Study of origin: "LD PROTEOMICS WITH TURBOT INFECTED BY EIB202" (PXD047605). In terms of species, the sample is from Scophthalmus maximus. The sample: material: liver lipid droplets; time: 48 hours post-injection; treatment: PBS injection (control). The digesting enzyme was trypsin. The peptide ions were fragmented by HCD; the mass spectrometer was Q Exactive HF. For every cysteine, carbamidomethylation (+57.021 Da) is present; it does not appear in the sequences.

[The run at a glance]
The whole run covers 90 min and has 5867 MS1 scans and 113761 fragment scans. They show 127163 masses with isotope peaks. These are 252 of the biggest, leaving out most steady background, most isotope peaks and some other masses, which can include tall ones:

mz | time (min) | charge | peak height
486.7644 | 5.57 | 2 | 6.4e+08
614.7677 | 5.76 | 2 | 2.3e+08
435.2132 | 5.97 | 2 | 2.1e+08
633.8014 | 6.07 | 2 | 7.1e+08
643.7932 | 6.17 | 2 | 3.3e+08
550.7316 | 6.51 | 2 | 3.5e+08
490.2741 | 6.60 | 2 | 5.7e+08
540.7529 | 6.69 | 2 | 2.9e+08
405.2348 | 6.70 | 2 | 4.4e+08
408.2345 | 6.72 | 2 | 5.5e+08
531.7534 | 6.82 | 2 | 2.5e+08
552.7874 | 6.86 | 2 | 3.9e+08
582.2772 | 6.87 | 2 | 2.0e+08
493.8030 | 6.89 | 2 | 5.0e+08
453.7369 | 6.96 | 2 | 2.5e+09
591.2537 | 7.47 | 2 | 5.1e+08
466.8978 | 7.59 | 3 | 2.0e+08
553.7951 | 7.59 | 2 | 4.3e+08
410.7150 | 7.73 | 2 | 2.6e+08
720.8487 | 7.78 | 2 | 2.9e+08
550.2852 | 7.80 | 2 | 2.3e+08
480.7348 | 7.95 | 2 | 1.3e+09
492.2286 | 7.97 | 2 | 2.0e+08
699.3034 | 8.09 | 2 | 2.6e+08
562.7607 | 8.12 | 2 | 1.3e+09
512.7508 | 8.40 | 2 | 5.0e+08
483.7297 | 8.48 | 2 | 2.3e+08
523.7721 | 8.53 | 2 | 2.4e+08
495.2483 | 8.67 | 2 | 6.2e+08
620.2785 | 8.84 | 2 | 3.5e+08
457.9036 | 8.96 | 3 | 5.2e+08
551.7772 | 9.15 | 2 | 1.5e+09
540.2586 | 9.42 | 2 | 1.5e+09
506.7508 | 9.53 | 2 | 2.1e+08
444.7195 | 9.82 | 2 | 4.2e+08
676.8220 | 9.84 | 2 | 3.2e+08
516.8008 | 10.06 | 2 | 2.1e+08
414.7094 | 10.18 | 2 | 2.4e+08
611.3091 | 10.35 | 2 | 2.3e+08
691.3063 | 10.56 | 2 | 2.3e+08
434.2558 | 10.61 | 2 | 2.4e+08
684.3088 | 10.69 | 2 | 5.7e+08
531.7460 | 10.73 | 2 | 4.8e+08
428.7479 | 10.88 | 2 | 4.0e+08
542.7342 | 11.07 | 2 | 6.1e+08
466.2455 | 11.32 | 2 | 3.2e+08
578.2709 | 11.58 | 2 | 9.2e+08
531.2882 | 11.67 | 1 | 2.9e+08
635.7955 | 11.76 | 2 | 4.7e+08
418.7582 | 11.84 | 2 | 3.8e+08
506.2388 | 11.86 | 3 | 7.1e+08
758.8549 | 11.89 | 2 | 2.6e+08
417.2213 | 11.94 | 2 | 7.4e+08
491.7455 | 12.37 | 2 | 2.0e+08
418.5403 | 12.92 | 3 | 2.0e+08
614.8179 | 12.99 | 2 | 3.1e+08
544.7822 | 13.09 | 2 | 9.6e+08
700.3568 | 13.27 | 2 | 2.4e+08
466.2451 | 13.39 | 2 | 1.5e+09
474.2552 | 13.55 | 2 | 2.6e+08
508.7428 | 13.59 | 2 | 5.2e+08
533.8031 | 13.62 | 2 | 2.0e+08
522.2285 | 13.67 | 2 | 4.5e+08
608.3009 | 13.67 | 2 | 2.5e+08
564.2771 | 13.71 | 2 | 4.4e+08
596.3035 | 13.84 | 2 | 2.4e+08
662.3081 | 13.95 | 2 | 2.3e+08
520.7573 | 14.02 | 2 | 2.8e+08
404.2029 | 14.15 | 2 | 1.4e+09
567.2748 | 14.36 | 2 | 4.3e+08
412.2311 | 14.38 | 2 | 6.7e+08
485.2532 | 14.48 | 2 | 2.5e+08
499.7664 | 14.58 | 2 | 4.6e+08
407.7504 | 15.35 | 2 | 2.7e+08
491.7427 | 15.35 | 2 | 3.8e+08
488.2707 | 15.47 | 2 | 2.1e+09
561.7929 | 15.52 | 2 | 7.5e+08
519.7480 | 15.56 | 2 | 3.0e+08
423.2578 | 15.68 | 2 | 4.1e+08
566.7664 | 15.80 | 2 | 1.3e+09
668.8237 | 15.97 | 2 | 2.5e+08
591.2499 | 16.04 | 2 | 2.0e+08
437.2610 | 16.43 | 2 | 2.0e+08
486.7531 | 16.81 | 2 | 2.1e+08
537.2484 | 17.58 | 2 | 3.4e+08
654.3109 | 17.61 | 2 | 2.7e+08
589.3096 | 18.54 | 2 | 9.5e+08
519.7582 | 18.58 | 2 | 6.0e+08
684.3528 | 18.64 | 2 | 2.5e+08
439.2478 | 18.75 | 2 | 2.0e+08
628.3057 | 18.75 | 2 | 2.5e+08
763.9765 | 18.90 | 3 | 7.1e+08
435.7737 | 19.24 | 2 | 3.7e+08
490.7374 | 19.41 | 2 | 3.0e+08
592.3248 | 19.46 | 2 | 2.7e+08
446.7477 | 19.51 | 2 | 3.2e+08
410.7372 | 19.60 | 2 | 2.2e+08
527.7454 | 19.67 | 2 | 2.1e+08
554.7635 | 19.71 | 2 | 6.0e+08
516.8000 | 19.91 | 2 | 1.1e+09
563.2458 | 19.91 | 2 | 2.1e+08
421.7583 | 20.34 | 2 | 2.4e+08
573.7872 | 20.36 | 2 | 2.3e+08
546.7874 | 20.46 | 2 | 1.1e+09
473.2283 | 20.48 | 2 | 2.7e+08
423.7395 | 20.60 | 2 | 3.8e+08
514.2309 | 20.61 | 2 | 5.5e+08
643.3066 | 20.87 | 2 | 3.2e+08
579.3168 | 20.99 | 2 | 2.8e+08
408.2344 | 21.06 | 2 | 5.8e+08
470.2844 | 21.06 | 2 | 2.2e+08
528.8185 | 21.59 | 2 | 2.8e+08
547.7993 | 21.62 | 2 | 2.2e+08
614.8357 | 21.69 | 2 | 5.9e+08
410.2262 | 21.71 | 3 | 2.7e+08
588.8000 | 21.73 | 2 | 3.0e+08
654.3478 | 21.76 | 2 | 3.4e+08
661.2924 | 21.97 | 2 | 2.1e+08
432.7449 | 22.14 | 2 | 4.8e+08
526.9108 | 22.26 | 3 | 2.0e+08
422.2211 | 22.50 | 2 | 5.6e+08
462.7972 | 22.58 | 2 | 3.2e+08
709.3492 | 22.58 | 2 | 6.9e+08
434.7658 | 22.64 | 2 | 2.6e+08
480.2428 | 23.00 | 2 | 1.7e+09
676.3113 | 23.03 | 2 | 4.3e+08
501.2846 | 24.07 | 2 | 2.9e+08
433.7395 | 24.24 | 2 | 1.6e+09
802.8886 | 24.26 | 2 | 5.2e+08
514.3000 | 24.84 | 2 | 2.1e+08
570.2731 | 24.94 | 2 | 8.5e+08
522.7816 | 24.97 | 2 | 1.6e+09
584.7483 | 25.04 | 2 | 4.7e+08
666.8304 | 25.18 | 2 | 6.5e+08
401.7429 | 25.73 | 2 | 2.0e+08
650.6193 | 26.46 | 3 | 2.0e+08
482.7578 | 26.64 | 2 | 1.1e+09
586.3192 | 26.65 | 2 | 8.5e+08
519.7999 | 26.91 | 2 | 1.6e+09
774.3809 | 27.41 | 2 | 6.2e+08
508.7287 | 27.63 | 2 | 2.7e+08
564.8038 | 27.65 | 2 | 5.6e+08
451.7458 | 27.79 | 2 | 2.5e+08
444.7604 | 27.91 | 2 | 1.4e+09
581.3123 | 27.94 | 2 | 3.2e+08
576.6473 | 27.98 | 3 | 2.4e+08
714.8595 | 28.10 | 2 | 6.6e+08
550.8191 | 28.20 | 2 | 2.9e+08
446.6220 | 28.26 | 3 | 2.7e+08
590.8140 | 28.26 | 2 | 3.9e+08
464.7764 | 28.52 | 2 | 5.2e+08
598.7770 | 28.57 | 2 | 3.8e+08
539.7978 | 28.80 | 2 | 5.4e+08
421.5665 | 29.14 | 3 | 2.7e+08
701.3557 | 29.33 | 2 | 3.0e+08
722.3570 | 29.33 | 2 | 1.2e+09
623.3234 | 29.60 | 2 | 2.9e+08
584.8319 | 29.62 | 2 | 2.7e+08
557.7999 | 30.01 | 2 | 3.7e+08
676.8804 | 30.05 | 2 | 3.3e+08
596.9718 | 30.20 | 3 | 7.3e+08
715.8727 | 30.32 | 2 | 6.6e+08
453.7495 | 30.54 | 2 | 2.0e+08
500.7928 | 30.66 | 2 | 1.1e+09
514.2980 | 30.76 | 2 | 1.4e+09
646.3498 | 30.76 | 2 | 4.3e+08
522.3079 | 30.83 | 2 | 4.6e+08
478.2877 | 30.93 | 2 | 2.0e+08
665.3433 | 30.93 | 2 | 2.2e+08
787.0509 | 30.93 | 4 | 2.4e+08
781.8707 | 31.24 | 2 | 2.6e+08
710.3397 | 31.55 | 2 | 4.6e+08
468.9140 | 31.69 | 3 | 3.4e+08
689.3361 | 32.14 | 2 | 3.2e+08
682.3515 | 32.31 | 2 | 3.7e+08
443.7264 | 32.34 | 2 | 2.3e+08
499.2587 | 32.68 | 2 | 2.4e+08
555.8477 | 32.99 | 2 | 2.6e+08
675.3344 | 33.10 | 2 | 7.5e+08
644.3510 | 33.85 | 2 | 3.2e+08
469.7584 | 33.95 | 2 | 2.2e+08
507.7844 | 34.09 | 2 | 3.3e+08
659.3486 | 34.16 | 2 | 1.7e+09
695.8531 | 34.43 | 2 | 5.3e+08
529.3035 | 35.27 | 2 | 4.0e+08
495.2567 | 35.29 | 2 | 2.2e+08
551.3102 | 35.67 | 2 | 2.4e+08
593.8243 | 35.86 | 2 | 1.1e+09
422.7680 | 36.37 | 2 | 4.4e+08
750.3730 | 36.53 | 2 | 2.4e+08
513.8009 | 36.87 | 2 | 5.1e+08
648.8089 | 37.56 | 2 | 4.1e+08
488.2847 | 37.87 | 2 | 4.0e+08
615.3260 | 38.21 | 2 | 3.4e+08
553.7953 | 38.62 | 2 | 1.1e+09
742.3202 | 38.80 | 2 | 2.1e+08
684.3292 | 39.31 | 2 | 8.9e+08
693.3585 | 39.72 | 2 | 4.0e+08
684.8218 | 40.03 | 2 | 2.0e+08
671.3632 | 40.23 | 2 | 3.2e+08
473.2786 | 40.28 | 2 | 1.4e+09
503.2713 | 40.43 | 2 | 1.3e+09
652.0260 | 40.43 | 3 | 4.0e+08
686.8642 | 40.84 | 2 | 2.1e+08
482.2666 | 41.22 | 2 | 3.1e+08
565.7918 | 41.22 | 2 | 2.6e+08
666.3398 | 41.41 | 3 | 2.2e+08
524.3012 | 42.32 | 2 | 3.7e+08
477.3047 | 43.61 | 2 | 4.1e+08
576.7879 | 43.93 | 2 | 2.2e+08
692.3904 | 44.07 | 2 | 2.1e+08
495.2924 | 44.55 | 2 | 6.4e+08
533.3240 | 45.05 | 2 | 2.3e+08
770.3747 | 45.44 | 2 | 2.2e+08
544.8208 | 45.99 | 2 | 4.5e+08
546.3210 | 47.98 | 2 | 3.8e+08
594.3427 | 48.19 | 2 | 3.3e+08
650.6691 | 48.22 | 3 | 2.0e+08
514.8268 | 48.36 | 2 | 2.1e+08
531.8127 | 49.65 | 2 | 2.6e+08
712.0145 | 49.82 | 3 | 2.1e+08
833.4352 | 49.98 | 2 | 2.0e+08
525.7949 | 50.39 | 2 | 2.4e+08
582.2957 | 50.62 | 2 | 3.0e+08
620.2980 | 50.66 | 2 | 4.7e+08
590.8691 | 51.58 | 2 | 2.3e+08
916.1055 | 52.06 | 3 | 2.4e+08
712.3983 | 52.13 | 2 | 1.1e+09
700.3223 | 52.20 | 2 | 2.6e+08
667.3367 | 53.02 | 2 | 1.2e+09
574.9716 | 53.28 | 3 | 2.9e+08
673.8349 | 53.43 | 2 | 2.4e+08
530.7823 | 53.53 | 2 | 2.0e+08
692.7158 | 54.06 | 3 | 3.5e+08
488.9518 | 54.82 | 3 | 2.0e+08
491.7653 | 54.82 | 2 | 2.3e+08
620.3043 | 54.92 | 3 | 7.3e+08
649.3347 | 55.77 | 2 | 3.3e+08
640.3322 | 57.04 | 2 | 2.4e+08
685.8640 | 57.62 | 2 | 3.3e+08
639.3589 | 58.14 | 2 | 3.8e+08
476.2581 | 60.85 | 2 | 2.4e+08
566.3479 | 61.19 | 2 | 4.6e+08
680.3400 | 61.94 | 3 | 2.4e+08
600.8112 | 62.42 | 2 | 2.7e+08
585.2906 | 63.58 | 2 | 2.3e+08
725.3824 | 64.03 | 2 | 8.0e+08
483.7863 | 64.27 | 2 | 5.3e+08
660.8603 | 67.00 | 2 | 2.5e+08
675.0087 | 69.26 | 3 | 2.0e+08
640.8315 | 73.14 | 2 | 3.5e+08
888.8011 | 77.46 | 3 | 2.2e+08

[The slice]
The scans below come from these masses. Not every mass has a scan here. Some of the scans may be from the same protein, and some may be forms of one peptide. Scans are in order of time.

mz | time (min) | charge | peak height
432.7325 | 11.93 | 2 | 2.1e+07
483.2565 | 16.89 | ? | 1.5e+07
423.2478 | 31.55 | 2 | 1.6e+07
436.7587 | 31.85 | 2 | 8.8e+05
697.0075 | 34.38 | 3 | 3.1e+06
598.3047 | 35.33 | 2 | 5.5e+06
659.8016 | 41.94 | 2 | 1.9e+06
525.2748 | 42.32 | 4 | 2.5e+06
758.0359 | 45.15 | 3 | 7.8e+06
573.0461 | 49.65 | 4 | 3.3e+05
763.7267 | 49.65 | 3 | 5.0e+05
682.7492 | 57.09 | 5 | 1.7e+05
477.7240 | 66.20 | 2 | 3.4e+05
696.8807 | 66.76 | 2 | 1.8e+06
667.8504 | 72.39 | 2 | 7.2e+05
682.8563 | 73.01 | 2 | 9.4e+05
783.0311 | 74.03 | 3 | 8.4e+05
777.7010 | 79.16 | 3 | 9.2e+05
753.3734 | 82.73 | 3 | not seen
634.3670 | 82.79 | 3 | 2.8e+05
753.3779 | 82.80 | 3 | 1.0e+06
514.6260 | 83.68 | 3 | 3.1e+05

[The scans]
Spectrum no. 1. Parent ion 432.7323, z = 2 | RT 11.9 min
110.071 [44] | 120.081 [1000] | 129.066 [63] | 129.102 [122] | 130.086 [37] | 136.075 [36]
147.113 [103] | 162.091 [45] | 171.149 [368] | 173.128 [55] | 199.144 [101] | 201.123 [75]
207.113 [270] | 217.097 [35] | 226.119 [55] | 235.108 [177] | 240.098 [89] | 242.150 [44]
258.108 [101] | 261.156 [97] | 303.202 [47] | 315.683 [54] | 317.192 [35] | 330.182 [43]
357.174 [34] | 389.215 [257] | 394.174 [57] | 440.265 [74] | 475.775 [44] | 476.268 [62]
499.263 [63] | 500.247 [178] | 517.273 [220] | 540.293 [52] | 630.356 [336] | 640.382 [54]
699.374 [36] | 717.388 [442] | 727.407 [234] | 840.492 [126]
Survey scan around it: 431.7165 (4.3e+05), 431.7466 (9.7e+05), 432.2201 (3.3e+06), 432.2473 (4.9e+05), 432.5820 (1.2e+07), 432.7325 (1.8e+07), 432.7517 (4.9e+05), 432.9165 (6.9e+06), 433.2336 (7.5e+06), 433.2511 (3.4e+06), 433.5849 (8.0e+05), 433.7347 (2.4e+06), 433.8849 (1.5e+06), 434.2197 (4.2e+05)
Best hit: FSIQGANK (99%)
Protein: Phospholipid scramblase (LOC118287010, A0A8D3AB01)
Assigned peaks: {"imm. F": 120.08, "GA internal": 129.07, "y1-H2O": 129.10, "y1-NH3": 130.09, "y1": 147.11, "SI-CO internal": 173.13, "SI internal": 201.12, "a2": 207.11, "b2-H2O": 217.10, "b2": 235.11, "IQ internal": 242.15, "y2": 261.16, "y6(2+)": 315.68, "b3-H2O": 330.18, "y4": 389.22, "y5-NH3": 500.25, "y5": 517.27, "y6": 630.36, "y7-H2O": 699.37, "y7": 717.39}
Probable second peptide in the scan: VVEQISTVHGVK, 3+, precursor 432.58. Ions: b2 199.14, y3 303.20, y4 440.27, y6 640.38, y7 727.41, y8 840.49

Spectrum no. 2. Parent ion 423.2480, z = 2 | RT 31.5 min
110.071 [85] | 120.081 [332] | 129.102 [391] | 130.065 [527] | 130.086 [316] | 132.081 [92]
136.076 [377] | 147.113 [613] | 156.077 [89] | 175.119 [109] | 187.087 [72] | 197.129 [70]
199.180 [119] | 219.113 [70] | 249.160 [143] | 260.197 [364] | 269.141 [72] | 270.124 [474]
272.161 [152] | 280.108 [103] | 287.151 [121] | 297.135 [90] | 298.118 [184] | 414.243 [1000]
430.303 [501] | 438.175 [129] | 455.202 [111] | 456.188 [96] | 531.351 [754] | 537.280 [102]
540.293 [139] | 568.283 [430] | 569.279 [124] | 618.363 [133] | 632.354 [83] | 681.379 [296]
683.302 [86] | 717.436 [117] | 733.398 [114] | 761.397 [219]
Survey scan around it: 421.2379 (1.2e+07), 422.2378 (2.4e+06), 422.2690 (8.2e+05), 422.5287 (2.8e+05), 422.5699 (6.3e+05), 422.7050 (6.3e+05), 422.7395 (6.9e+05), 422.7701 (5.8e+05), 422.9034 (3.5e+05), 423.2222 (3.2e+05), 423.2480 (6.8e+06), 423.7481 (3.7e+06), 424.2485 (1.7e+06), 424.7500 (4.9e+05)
Best hit: QWTGLLK (99%)
Protein: Phospholipid scramblase (LOC118287010, A0A8D3AB01)
Assigned peaks: {"y1-H2O": 129.10, "y1-NH3": 130.09, "y1": 147.11, "y2": 260.20, "TGL internal": 272.16, "a2": 287.15, "b2-H2O": 297.14, "b2-NH3": 298.12, "p-H2O(2+)": 414.24, "y4": 430.30, "b4-H2O": 455.20, "b4-NH3": 456.19, "y5": 531.35, "b5-H2O": 568.28, "b6-H2O": 681.38, "y6": 717.44}

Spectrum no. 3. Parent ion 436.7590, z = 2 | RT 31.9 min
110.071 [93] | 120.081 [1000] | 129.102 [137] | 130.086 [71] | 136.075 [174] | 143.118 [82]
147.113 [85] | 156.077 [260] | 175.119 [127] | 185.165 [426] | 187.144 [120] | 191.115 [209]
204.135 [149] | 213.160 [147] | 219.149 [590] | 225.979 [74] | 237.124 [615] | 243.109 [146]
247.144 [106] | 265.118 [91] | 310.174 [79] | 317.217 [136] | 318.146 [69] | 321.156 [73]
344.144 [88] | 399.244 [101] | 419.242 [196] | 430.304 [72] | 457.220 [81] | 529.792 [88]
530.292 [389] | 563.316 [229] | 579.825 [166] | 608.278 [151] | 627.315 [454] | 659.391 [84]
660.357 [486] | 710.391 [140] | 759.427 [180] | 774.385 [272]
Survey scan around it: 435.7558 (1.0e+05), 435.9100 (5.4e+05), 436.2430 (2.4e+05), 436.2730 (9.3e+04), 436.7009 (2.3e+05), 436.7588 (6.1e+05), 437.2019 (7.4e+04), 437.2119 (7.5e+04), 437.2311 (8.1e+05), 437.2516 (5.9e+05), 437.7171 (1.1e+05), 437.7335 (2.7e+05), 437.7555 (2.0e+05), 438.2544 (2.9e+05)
Best hit: LVDDILGK (99%)
Protein: Ras-related protein Rab-12 (RAB12, A0A2U9BI58)
Assigned peaks: {"y1-H2O": 129.10, "y1-NH3": 130.09, "y1": 147.11, "a2": 185.17, "y2": 204.14, "b2": 213.16, "b3-H2O": 310.17, "y3": 317.22, "DDI internal": 344.14, "y4": 430.30, "y6": 660.36, "y7": 759.43}

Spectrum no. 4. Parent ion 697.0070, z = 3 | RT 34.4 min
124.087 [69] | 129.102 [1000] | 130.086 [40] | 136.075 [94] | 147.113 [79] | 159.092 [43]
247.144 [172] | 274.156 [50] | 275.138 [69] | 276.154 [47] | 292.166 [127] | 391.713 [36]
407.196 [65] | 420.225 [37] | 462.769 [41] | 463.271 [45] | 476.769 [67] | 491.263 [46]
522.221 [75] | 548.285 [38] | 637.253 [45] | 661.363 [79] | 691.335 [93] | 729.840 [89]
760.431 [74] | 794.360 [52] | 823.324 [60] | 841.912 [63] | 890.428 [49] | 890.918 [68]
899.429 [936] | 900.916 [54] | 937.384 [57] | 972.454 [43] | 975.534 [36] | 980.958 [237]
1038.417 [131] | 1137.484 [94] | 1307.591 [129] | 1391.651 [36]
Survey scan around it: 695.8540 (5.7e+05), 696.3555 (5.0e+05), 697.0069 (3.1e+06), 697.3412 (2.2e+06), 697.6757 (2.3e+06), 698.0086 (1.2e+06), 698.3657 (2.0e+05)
Best hit: unidentified

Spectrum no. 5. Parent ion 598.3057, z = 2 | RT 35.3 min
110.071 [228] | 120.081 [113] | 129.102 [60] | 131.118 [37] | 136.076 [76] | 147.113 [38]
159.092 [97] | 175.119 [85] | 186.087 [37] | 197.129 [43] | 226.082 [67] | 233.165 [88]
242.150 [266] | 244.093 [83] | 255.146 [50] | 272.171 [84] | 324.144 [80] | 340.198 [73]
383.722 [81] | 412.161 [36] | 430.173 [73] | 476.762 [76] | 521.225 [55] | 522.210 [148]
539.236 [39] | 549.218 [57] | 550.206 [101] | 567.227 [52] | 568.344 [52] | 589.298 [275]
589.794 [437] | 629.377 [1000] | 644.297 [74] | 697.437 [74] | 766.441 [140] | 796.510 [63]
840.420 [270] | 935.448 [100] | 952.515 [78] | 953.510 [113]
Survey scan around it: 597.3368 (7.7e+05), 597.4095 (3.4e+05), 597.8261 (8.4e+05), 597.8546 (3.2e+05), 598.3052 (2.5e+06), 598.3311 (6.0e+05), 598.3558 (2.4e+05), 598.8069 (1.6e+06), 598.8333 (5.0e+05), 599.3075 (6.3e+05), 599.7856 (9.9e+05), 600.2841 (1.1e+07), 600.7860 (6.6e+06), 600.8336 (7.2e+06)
Best hit: QDWHPFLPR (99%)
Protein: Phospholipid scramblase (LOC118287010, A0A8D3AB01)
Assigned peaks: {"imm. H": 110.07, "imm. F": 120.08, "imm. W": 159.09, "y1": 175.12, "b2-H2O": 226.08, "b2": 244.09, "y2-NH3": 255.15, "y2": 272.17, "WH internal": 324.14, "y6(2+)": 383.72, "b3-H2O": 412.16, "b3": 430.17, "y7(2+)": 476.76, "a4": 539.24, "b4-H2O": 549.22, "b4-NH3": 550.21, "b4": 567.23, "p-H2O(2+)": 589.30, "p-NH3(2+)": 589.79, "y5": 629.38, "y6": 766.44, "y7": 952.52}

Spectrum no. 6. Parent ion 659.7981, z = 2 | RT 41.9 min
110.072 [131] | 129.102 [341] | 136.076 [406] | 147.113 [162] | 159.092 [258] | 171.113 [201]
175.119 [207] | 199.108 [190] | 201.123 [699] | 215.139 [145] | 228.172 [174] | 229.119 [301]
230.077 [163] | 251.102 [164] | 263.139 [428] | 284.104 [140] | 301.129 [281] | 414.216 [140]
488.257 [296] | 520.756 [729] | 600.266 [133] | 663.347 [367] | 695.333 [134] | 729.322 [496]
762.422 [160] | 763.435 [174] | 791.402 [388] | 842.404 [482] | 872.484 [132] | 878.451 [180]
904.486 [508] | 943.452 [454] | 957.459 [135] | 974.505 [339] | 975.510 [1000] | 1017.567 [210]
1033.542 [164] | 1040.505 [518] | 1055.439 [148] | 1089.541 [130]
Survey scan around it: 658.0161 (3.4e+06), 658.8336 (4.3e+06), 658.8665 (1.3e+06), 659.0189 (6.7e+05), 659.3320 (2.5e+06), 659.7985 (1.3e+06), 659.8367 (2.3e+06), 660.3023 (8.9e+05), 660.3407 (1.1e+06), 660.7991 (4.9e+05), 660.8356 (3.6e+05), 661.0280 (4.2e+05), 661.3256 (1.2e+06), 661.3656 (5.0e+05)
Best hit: YDPTIEDFYR (85%)
Protein: small monomeric GTPase (F2P81_008064, A0A6A4T4J5)
Assigned peaks: {"imm. Y": 136.08, "y1": 175.12, "a2": 251.10, "y8(2+)": 520.76, "y5": 729.32, "y6": 842.40, "y7": 943.45, "y8": 1040.51}

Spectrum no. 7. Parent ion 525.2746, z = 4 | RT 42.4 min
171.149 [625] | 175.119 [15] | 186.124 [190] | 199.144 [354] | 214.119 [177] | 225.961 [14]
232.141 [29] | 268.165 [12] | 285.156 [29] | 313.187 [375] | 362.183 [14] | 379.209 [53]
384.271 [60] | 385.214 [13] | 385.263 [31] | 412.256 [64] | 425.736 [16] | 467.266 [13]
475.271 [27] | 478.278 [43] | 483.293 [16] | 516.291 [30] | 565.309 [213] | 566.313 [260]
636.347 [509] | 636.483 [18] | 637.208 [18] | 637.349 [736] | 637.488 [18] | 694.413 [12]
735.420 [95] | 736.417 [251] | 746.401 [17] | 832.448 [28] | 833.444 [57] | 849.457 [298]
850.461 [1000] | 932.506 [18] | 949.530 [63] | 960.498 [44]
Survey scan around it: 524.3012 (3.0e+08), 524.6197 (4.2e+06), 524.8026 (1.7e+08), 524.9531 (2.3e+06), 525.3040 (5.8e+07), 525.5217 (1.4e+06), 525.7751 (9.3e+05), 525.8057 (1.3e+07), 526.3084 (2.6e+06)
Best hit: no confident match
Some peaks fit a peptide that may have been co-isolated: VVNVASVFGR, 2+, precursor 524.30. Ions: y1 175.12, b2 199.14, y2 232.14, b3 313.19, y3 379.21, b4 412.26, y4 478.28, b5 483.29, y5 565.31, y6 636.35, y7 735.42, y8 849.46

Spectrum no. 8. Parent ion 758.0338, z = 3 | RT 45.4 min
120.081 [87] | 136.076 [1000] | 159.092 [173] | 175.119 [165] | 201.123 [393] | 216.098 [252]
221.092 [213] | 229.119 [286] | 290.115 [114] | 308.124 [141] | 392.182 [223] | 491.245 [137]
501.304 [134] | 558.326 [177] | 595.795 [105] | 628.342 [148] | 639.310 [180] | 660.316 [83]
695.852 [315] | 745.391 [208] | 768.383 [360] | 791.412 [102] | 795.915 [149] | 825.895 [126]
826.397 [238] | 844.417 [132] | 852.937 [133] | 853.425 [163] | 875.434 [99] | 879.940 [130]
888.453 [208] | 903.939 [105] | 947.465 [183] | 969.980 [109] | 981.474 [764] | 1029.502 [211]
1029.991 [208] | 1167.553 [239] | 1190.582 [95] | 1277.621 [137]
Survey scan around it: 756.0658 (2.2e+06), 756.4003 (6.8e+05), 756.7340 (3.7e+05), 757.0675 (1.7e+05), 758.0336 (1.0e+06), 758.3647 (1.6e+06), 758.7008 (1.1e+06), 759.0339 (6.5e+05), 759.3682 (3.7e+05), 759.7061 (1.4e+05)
Best hit: YGSASGVDPASLWPSHEQLDR (90%)
Protein: Large ribosomal subunit protein mL64 (gadd45gip1, A0A2U9CPH5)
Assigned peaks: {"imm. Y": 136.08, "imm. W": 159.09, "y1": 175.12, "SL internal": 201.12, "GSA internal": 216.10, "b2": 221.09, "LD internal": 229.12, "b3-H2O": 290.12, "b3": 308.12, "y8(2+)": 491.25, "y13(2+)": 768.38, "y14(2+)": 825.90, "y14(2+) iso1": 826.40, "y15(2+)": 875.43, "y16(2+)": 903.94, "y17(2+)": 947.47, "y8": 981.47, "y9": 1167.55}

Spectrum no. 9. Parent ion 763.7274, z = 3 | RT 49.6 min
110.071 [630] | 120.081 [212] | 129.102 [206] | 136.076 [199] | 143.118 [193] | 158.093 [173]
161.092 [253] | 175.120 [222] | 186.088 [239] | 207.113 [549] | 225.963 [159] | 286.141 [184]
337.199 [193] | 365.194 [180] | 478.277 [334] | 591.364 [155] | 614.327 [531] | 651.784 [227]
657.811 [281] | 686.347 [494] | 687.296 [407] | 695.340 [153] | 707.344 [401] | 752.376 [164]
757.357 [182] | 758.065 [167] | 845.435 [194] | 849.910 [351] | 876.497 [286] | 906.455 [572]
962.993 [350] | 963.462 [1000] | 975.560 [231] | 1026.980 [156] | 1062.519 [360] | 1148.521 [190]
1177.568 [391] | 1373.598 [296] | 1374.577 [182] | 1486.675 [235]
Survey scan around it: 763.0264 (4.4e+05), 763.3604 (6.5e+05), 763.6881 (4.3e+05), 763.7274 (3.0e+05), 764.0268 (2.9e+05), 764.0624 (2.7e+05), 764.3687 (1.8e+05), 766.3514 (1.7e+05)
Best hit: GLGHLLGIDVHDVGGYPEGVER (90%)
Protein: Xaa-Pro dipeptidase (PEPD, A0A8D3D2S6)
Assigned peaks: {"imm. H": 110.07, "imm. Y": 136.08, "a2": 143.12, "y1-NH3": 158.09, "y1": 175.12, "y5-H2O(2+)": 286.14, "a4": 337.20, "b4": 365.19, "b5": 478.28, "b6": 591.36, "b12(2+)": 614.33, "y12(2+)": 657.81, "y6": 686.35, "y13(2+)": 707.34, "y16(2+)": 849.91, "b9": 876.50, "y17(2+)": 906.46, "y18(2+)": 962.99, "y9": 963.46, "b10": 975.56, "y10": 1062.52, "y11": 1177.57}

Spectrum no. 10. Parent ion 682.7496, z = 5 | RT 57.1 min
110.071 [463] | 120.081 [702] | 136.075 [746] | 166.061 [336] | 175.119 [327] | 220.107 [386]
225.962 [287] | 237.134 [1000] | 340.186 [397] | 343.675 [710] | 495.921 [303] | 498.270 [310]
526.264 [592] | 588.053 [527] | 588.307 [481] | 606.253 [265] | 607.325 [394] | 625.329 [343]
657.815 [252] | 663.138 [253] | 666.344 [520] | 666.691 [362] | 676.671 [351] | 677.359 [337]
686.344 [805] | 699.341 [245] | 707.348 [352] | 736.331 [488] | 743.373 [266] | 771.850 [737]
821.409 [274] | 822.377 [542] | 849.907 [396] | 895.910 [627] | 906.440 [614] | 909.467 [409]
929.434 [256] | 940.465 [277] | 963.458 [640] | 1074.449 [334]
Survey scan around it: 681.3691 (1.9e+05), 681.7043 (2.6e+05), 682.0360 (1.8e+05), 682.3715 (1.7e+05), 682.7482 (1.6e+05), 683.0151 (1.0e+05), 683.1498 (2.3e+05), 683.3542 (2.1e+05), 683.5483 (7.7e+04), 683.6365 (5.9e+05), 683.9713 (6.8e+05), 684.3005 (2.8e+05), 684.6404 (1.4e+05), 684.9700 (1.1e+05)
Compared with scan 9, the neutral mass is about 1120.55 Da heavier. Shared peaks include that scan's y1, y6, y9, y12(2+), y13(2+) and y16(2+).
Best hit: VHLGSVFM[+15.9949]PHGLGHLLGIDVHDVGGYPEGVER (90%)
Protein: Xaa-Pro dipeptidase (PEPD, A0A8D3D2S6)
Assigned peaks: {"imm. H": 110.07, "imm. F": 120.08, "imm. Y": 136.08, "y1": 175.12, "b2": 237.13, "y6(2+)": 343.68, "b14(3+)": 495.92, "y12(2+)": 657.82, "b19(3+)": 666.34, "y6": 686.34, "y13(2+)": 707.35, "b14(2+)": 743.37, "y15(2+)": 821.41, "y16(2+)": 849.91, "y8": 906.44, "y9": 963.46}

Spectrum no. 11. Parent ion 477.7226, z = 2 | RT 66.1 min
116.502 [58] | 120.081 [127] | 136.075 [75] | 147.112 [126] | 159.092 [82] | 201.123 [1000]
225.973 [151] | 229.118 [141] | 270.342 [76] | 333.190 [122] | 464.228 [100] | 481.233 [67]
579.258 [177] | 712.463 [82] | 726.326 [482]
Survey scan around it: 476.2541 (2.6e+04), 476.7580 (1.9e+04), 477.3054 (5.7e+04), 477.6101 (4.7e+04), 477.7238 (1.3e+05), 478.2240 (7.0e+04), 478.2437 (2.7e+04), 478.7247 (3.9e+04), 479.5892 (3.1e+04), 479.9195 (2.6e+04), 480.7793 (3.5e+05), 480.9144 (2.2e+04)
Best hit: DLFDMWK (99%)
Protein: Large ribosomal subunit protein mL44 (mrpl44, A0A8D3BEZ3)
Assigned peaks: {"imm. F": 120.08, "y1": 147.11, "imm. W": 159.09, "a2": 201.12, "b2": 229.12, "y2": 333.19, "y3": 464.23, "y4": 579.26, "y5": 726.33}

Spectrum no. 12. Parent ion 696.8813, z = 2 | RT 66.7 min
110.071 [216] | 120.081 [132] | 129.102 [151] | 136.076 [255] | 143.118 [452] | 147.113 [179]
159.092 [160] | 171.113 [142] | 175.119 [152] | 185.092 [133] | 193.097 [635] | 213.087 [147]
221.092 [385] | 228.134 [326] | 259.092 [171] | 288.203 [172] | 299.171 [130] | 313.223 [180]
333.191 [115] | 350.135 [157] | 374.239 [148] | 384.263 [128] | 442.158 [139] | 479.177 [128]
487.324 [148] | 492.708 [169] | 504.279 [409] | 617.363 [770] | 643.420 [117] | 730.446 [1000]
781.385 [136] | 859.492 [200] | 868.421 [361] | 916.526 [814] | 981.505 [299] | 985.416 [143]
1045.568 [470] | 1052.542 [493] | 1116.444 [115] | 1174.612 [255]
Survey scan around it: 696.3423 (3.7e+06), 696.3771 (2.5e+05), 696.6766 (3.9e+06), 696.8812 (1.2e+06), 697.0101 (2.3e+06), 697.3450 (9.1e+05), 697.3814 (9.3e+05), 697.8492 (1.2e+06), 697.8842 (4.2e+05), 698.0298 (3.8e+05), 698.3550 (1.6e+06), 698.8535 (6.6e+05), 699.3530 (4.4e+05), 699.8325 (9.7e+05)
Best hit: no peptide assigned

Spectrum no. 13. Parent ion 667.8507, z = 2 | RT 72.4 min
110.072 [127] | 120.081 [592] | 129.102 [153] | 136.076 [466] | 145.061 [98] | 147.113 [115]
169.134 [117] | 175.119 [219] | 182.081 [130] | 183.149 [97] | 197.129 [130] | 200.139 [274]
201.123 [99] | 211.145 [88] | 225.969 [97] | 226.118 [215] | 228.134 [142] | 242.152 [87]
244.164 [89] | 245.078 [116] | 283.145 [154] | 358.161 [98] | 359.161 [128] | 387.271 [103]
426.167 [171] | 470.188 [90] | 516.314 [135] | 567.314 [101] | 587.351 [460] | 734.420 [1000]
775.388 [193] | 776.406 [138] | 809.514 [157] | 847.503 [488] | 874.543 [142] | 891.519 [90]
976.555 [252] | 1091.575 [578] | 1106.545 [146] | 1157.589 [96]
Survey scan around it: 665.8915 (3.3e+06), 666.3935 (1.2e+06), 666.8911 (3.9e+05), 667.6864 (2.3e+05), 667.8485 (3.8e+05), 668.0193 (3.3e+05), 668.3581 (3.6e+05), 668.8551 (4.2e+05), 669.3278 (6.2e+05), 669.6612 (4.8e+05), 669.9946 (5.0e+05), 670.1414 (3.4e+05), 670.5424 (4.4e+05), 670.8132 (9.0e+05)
Best hit: GSVDELFAEIVR (99%)
Protein: a variant or close relative of small monomeric GTPase (F2P81_008064, A0A6A4T4J5)
Assigned peaks: {"imm. F": 120.08, "b2": 145.06, "y1": 175.12, "b3-H2O": 226.12, "DE internal": 245.08, "DEL internal": 358.16, "y3": 387.27, "b5-H2O": 470.19, "y4": 516.31, "y5": 587.35, "y6": 734.42, "y7": 847.50, "y8": 976.56, "y9": 1091.58}

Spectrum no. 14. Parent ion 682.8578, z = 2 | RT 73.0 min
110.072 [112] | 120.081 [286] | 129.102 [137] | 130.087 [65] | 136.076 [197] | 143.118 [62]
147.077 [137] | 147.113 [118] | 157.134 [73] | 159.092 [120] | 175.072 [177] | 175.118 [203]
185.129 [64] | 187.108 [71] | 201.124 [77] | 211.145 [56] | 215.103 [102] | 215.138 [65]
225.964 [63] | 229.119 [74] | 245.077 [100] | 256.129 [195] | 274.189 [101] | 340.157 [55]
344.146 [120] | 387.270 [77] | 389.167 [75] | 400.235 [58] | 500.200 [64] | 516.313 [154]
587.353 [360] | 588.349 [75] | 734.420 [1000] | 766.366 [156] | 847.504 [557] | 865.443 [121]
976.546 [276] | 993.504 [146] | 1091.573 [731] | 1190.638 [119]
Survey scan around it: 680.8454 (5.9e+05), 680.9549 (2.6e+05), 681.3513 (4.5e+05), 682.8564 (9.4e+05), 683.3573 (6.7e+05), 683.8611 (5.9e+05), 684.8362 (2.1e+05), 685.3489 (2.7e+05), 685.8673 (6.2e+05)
Best hit: SSVDELFAEIVR (99%)
Protein: a variant or close relative of small monomeric GTPase (F2P81_008064, A0A6A4T4J5)
Assigned peaks: {"imm. F": 120.08, "a2": 147.08, "b2": 175.07, "y1": 175.12, "SV internal": 187.11, "VD internal": 215.10, "DE internal": 245.08, "b3-H2O": 256.13, "y2": 274.19, "VDE internal": 344.15, "y3": 387.27, "b4": 389.17, "b5-H2O": 500.20, "y4": 516.31, "y5": 587.35, "y6": 734.42, "y7": 847.50, "y8": 976.55, "y9": 1091.57, "y10": 1190.64}

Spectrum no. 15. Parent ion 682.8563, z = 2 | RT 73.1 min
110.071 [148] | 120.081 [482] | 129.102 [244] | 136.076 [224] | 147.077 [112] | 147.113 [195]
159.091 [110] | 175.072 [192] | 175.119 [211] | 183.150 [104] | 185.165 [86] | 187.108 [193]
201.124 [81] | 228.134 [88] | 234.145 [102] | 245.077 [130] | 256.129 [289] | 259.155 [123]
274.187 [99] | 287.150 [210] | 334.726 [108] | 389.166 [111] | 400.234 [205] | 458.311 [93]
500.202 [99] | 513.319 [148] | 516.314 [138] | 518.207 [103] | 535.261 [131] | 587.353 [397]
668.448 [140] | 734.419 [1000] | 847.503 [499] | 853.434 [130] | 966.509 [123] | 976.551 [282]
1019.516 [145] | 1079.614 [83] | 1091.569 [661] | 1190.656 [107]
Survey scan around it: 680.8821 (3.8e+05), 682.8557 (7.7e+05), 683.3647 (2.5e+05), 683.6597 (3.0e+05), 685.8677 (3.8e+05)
The same precursor as scan 14 and at about the same time. Shared peaks include that scan's y1, y2, y4, y5, y6, y7, y8 and y9.
Best hit: SSVDELFAEIVR (99%)
Protein: a variant or close relative of small monomeric GTPase (F2P81_008064, A0A6A4T4J5)
Assigned peaks: {"imm. F": 120.08, "a2": 147.08, "b2": 175.07, "y1": 175.12, "SV internal": 187.11, "DE internal": 245.08, "b3-H2O": 256.13, "y2": 274.19, "b4": 389.17, "b5-H2O": 500.20, "y4": 516.31, "b5": 518.21, "y5": 587.35, "y6": 734.42, "y7": 847.50, "y8": 976.55, "y9": 1091.57}

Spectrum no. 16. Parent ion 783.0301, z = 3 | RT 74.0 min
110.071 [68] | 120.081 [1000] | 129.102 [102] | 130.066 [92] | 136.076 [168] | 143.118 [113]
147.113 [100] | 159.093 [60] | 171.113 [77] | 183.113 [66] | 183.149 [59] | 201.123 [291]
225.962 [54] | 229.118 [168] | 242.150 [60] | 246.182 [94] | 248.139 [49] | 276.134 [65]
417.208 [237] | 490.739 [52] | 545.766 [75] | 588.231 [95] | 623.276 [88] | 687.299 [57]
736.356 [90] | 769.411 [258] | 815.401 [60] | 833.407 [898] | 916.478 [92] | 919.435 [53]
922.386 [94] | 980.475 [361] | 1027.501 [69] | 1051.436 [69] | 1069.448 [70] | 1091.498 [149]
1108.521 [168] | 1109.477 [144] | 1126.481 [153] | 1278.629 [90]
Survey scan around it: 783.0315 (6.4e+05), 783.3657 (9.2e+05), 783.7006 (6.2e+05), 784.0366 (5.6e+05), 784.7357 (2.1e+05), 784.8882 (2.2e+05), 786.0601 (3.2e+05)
Best hit: EVFTDTDNFGIQFPLDM[+15.9949]DVK (99%)
Protein: Phospholipid scramblase (LOC118287010, A0A8D3AB01)
Assigned peaks: {"imm. F": 120.08, "y1-H2O": 129.10, "GI-CO internal": 143.12, "y1": 147.11, "GI internal": 171.11, "a2": 201.12, "b2": 229.12, "IQ internal": 242.15, "y2": 246.18, "QF-CO internal": 248.14, "QF internal": 276.13, "y7(2+)": 417.21, "y8(2+)": 490.74, "y9-H2O(2+)": 545.77, "PLDM[+15.9949]D internal": 588.23, "y5": 623.28, "PLDM[+15.9949]DV internal": 687.30, "y6": 736.36, "y7-CH4SO": 769.41, "y7-H2O": 815.40, "y7": 833.41, "y8-CH4SO": 916.48, "b8": 922.39, "y8": 980.48, "b9-H2O": 1051.44, "b9": 1069.45, "y9-NH3": 1091.50, "y9": 1108.52, "b10": 1126.48, "y11": 1278.63}

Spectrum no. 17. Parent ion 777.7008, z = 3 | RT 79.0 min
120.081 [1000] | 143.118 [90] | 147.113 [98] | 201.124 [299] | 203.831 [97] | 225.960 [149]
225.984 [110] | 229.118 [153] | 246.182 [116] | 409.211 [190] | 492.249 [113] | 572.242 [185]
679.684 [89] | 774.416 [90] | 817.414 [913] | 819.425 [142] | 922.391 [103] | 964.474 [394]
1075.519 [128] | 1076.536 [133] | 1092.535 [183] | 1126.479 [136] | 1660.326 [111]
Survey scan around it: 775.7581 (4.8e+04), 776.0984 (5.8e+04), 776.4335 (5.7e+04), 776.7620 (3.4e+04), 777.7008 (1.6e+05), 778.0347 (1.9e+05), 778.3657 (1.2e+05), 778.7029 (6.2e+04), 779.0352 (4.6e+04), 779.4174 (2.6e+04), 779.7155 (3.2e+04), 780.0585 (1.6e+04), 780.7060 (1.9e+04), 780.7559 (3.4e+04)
Compared with scan 16, this peptide measures about 15.99 Da lighter. Shared peaks include that scan's b2, b8, b10, y1 and y2. Moved by the same mass, divided by the ion's charge: scan 16's y7 to 817.41, y7(2+) to 409.21, y8 to 964.47, y9 to 1092.54.
Best hit: EVFTDTDNFGIQFPLDMDVK (90%)
Protein: Phospholipid scramblase (LOC118287010, A0A8D3AB01)
Assigned peaks: {"imm. F": 120.08, "y1": 147.11, "a2": 201.12, "b2": 229.12, "y2": 246.18, "y7(2+)": 409.21, "y4": 492.25, "PLDMD internal": 572.24, "y7": 817.41, "b8": 922.39, "y8": 964.47, "y9-NH3": 1075.52, "y9": 1092.54, "b10": 1126.48}

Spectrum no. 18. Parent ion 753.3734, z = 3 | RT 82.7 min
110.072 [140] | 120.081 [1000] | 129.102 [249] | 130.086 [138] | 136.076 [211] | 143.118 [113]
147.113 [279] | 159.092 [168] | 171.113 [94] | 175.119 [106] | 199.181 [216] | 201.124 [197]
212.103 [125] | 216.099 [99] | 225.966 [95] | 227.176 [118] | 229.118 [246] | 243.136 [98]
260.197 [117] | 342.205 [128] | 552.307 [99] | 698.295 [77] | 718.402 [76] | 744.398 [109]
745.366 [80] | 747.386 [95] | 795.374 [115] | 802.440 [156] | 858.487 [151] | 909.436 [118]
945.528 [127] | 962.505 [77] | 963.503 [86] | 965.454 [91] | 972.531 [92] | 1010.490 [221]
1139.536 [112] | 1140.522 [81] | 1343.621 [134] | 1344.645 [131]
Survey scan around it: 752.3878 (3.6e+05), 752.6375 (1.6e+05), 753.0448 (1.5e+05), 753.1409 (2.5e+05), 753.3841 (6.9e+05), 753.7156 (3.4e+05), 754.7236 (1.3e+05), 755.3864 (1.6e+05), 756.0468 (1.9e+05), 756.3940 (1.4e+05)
Best hit: VELLEAFLGFETNNEYEIK (90%)
Protein: Phospholipid scramblase (LOC118287010, A0A8D3AB01)
Assigned peaks: {"imm. F": 120.08, "y1-H2O": 129.10, "y1-NH3": 130.09, "imm. Y": 136.08, "LG-CO internal": 143.12, "y1": 147.11, "LG internal": 171.11, "LL-CO internal": 199.18, "a2": 201.12, "TN internal": 216.10, "LL internal": 227.18, "b2": 229.12, "EL internal": 243.14, "y2": 260.20, "b3": 342.21, "y4": 552.31, "p-H2O(3+)": 747.39, "y6": 795.37, "b7": 802.44, "y7": 909.44, "b9": 972.53, "y8": 1010.49, "y9": 1139.54, "y11": 1343.62}

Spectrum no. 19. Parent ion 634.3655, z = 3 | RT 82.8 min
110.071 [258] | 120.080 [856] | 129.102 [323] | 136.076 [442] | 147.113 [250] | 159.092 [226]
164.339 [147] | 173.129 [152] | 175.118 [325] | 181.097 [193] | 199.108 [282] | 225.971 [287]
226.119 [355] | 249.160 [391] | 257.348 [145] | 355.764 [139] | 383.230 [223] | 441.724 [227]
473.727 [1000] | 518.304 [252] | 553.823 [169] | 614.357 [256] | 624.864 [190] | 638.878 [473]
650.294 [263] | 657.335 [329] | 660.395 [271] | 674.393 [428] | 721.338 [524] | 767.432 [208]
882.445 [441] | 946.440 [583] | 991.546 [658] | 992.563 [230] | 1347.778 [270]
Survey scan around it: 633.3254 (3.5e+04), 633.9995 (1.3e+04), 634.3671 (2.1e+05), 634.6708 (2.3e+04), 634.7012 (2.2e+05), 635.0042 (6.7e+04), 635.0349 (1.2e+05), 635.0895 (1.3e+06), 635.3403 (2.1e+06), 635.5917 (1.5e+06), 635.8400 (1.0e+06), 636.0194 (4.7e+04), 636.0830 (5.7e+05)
Best hit: none found

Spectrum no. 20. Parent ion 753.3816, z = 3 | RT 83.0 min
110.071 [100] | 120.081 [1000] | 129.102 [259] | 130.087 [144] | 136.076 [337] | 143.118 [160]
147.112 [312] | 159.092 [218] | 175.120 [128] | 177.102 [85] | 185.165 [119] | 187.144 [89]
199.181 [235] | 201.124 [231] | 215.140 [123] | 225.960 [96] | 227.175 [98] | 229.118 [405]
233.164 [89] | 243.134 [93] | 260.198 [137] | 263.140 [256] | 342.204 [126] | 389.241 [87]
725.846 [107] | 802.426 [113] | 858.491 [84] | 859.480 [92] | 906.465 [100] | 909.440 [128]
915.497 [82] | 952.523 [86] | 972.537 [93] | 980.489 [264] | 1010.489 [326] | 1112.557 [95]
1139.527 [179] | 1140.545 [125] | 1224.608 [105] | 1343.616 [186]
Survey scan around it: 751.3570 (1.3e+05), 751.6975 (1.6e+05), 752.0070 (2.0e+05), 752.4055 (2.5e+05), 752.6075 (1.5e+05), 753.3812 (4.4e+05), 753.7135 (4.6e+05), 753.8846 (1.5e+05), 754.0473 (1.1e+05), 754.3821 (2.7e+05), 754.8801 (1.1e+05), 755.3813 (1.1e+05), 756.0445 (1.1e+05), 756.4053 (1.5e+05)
Same precursor as scan 18 and at about the same time. Shared peaks include that scan's b7, b9, y1, y2, y7, y8, y9 and y11.
Best hit: VELLEAFLGFETNNEYEIK (99%)
Protein: Phospholipid scramblase (LOC118287010, A0A8D3AB01)
Assigned peaks: {"imm. F": 120.08, "y1-H2O": 129.10, "y1-NH3": 130.09, "imm. Y": 136.08, "y1": 147.11, "LL-CO internal": 199.18, "a2": 201.12, "EL-CO internal": 215.14, "LL internal": 227.18, "b2": 229.12, "EL internal": 243.13, "y2": 260.20, "b3": 342.20, "y3": 389.24, "b7": 802.43, "y7": 909.44, "b9": 972.54, "y8": 1010.49, "y9": 1139.53, "y11": 1343.62}

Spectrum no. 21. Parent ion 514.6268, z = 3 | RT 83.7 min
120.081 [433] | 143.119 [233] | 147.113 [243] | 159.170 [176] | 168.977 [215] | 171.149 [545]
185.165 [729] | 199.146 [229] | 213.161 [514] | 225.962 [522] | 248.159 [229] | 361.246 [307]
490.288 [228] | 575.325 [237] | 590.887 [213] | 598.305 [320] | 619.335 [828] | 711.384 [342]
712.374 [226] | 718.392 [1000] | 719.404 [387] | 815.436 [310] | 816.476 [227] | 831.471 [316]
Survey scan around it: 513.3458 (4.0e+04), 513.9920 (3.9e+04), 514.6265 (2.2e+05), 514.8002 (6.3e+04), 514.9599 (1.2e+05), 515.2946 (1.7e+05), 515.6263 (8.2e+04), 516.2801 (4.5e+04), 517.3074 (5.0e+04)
Best hit: VVNPMGLLVEELTK (99%)
Protein: Large ribosomal subunit protein mL44 (mrpl44, A0A8D3BEZ3)
Assigned peaks: {"y1": 147.11, "a2": 171.15, "LV-CO internal": 185.17, "b2": 199.15, "LV internal": 213.16, "y2": 248.16, "y3": 361.25, "y4": 490.29, "b6": 598.31, "y5": 619.34, "b7": 711.38, "y6": 718.39, "y7": 831.47}

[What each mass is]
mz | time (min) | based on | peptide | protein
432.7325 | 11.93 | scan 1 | FSIQGANK | Phospholipid scramblase (A0A8D3AB01)
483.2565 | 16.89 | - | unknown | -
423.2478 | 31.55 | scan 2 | QWTGLLK | Phospholipid scramblase (A0A8D3AB01)
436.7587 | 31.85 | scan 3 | LVDDILGK | RAB12
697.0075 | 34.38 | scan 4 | unknown | -
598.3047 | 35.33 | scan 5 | QDWHPFLPR | Phospholipid scramblase (A0A8D3AB01)
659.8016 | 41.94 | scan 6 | YDPTIEDFYR | small monomeric GTPase (A0A6A4T4J5)
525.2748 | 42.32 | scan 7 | unknown | -
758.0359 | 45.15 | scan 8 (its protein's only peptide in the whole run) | YGSASGVDPASLWPSHEQLDR | gadd45gip1 (rests on one peptide)
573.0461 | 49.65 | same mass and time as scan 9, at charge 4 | GLGHLLGIDVHDVGGYPEGVER | PEPD
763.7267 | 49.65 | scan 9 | GLGHLLGIDVHDVGGYPEGVER | PEPD
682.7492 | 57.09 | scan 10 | VHLGSVFM[+15.9949]PHGLGHLLGIDVHDVGGYPEGVER | PEPD
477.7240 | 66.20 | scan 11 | DLFDMWK | mrpl44
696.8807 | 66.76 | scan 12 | unknown | -
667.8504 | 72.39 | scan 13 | GSVDELFAEIVR | a variant or close relative of small monomeric GTPase (A0A6A4T4J5)
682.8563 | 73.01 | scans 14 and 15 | SSVDELFAEIVR | a variant or close relative of small monomeric GTPase (A0A6A4T4J5)
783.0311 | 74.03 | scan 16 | EVFTDTDNFGIQFPLDM[+15.9949]DVK | Phospholipid scramblase (A0A8D3AB01)
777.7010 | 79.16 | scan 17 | EVFTDTDNFGIQFPLDMDVK | Phospholipid scramblase (A0A8D3AB01)
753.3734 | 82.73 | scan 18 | VELLEAFLGFETNNEYEIK | Phospholipid scramblase (A0A8D3AB01)
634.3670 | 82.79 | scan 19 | unknown | -
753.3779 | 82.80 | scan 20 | VELLEAFLGFETNNEYEIK | Phospholipid scramblase (A0A8D3AB01)
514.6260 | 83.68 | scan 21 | VVNPMGLLVEELTK | mrpl44

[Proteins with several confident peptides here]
- Scans 1, 2, 5, 16, 17, 18 and 20: 5 peptides of Phospholipid scramblase (LOC118287010, A0A8D3AB01). These scans cover residues 116-134, 210-226 and 264-290 of its 321 residues.
- Scans 6, 13, 14 and 15: 3 peptides of small monomeric GTPase (F2P81_008064, A0A6A4T4J5) or of its close relatives.
- Scans 9 and 10: 2 peptides of Xaa-Pro dipeptidase (PEPD, A0A8D3D2S6). These scans cover residues 683-714 of its 821 residues.
- Scans 11 and 21: 2 peptides of Large ribosomal subunit protein mL44 (mrpl44, A0A8D3BEZ3). These scans cover residues 291-311 of its 398 residues.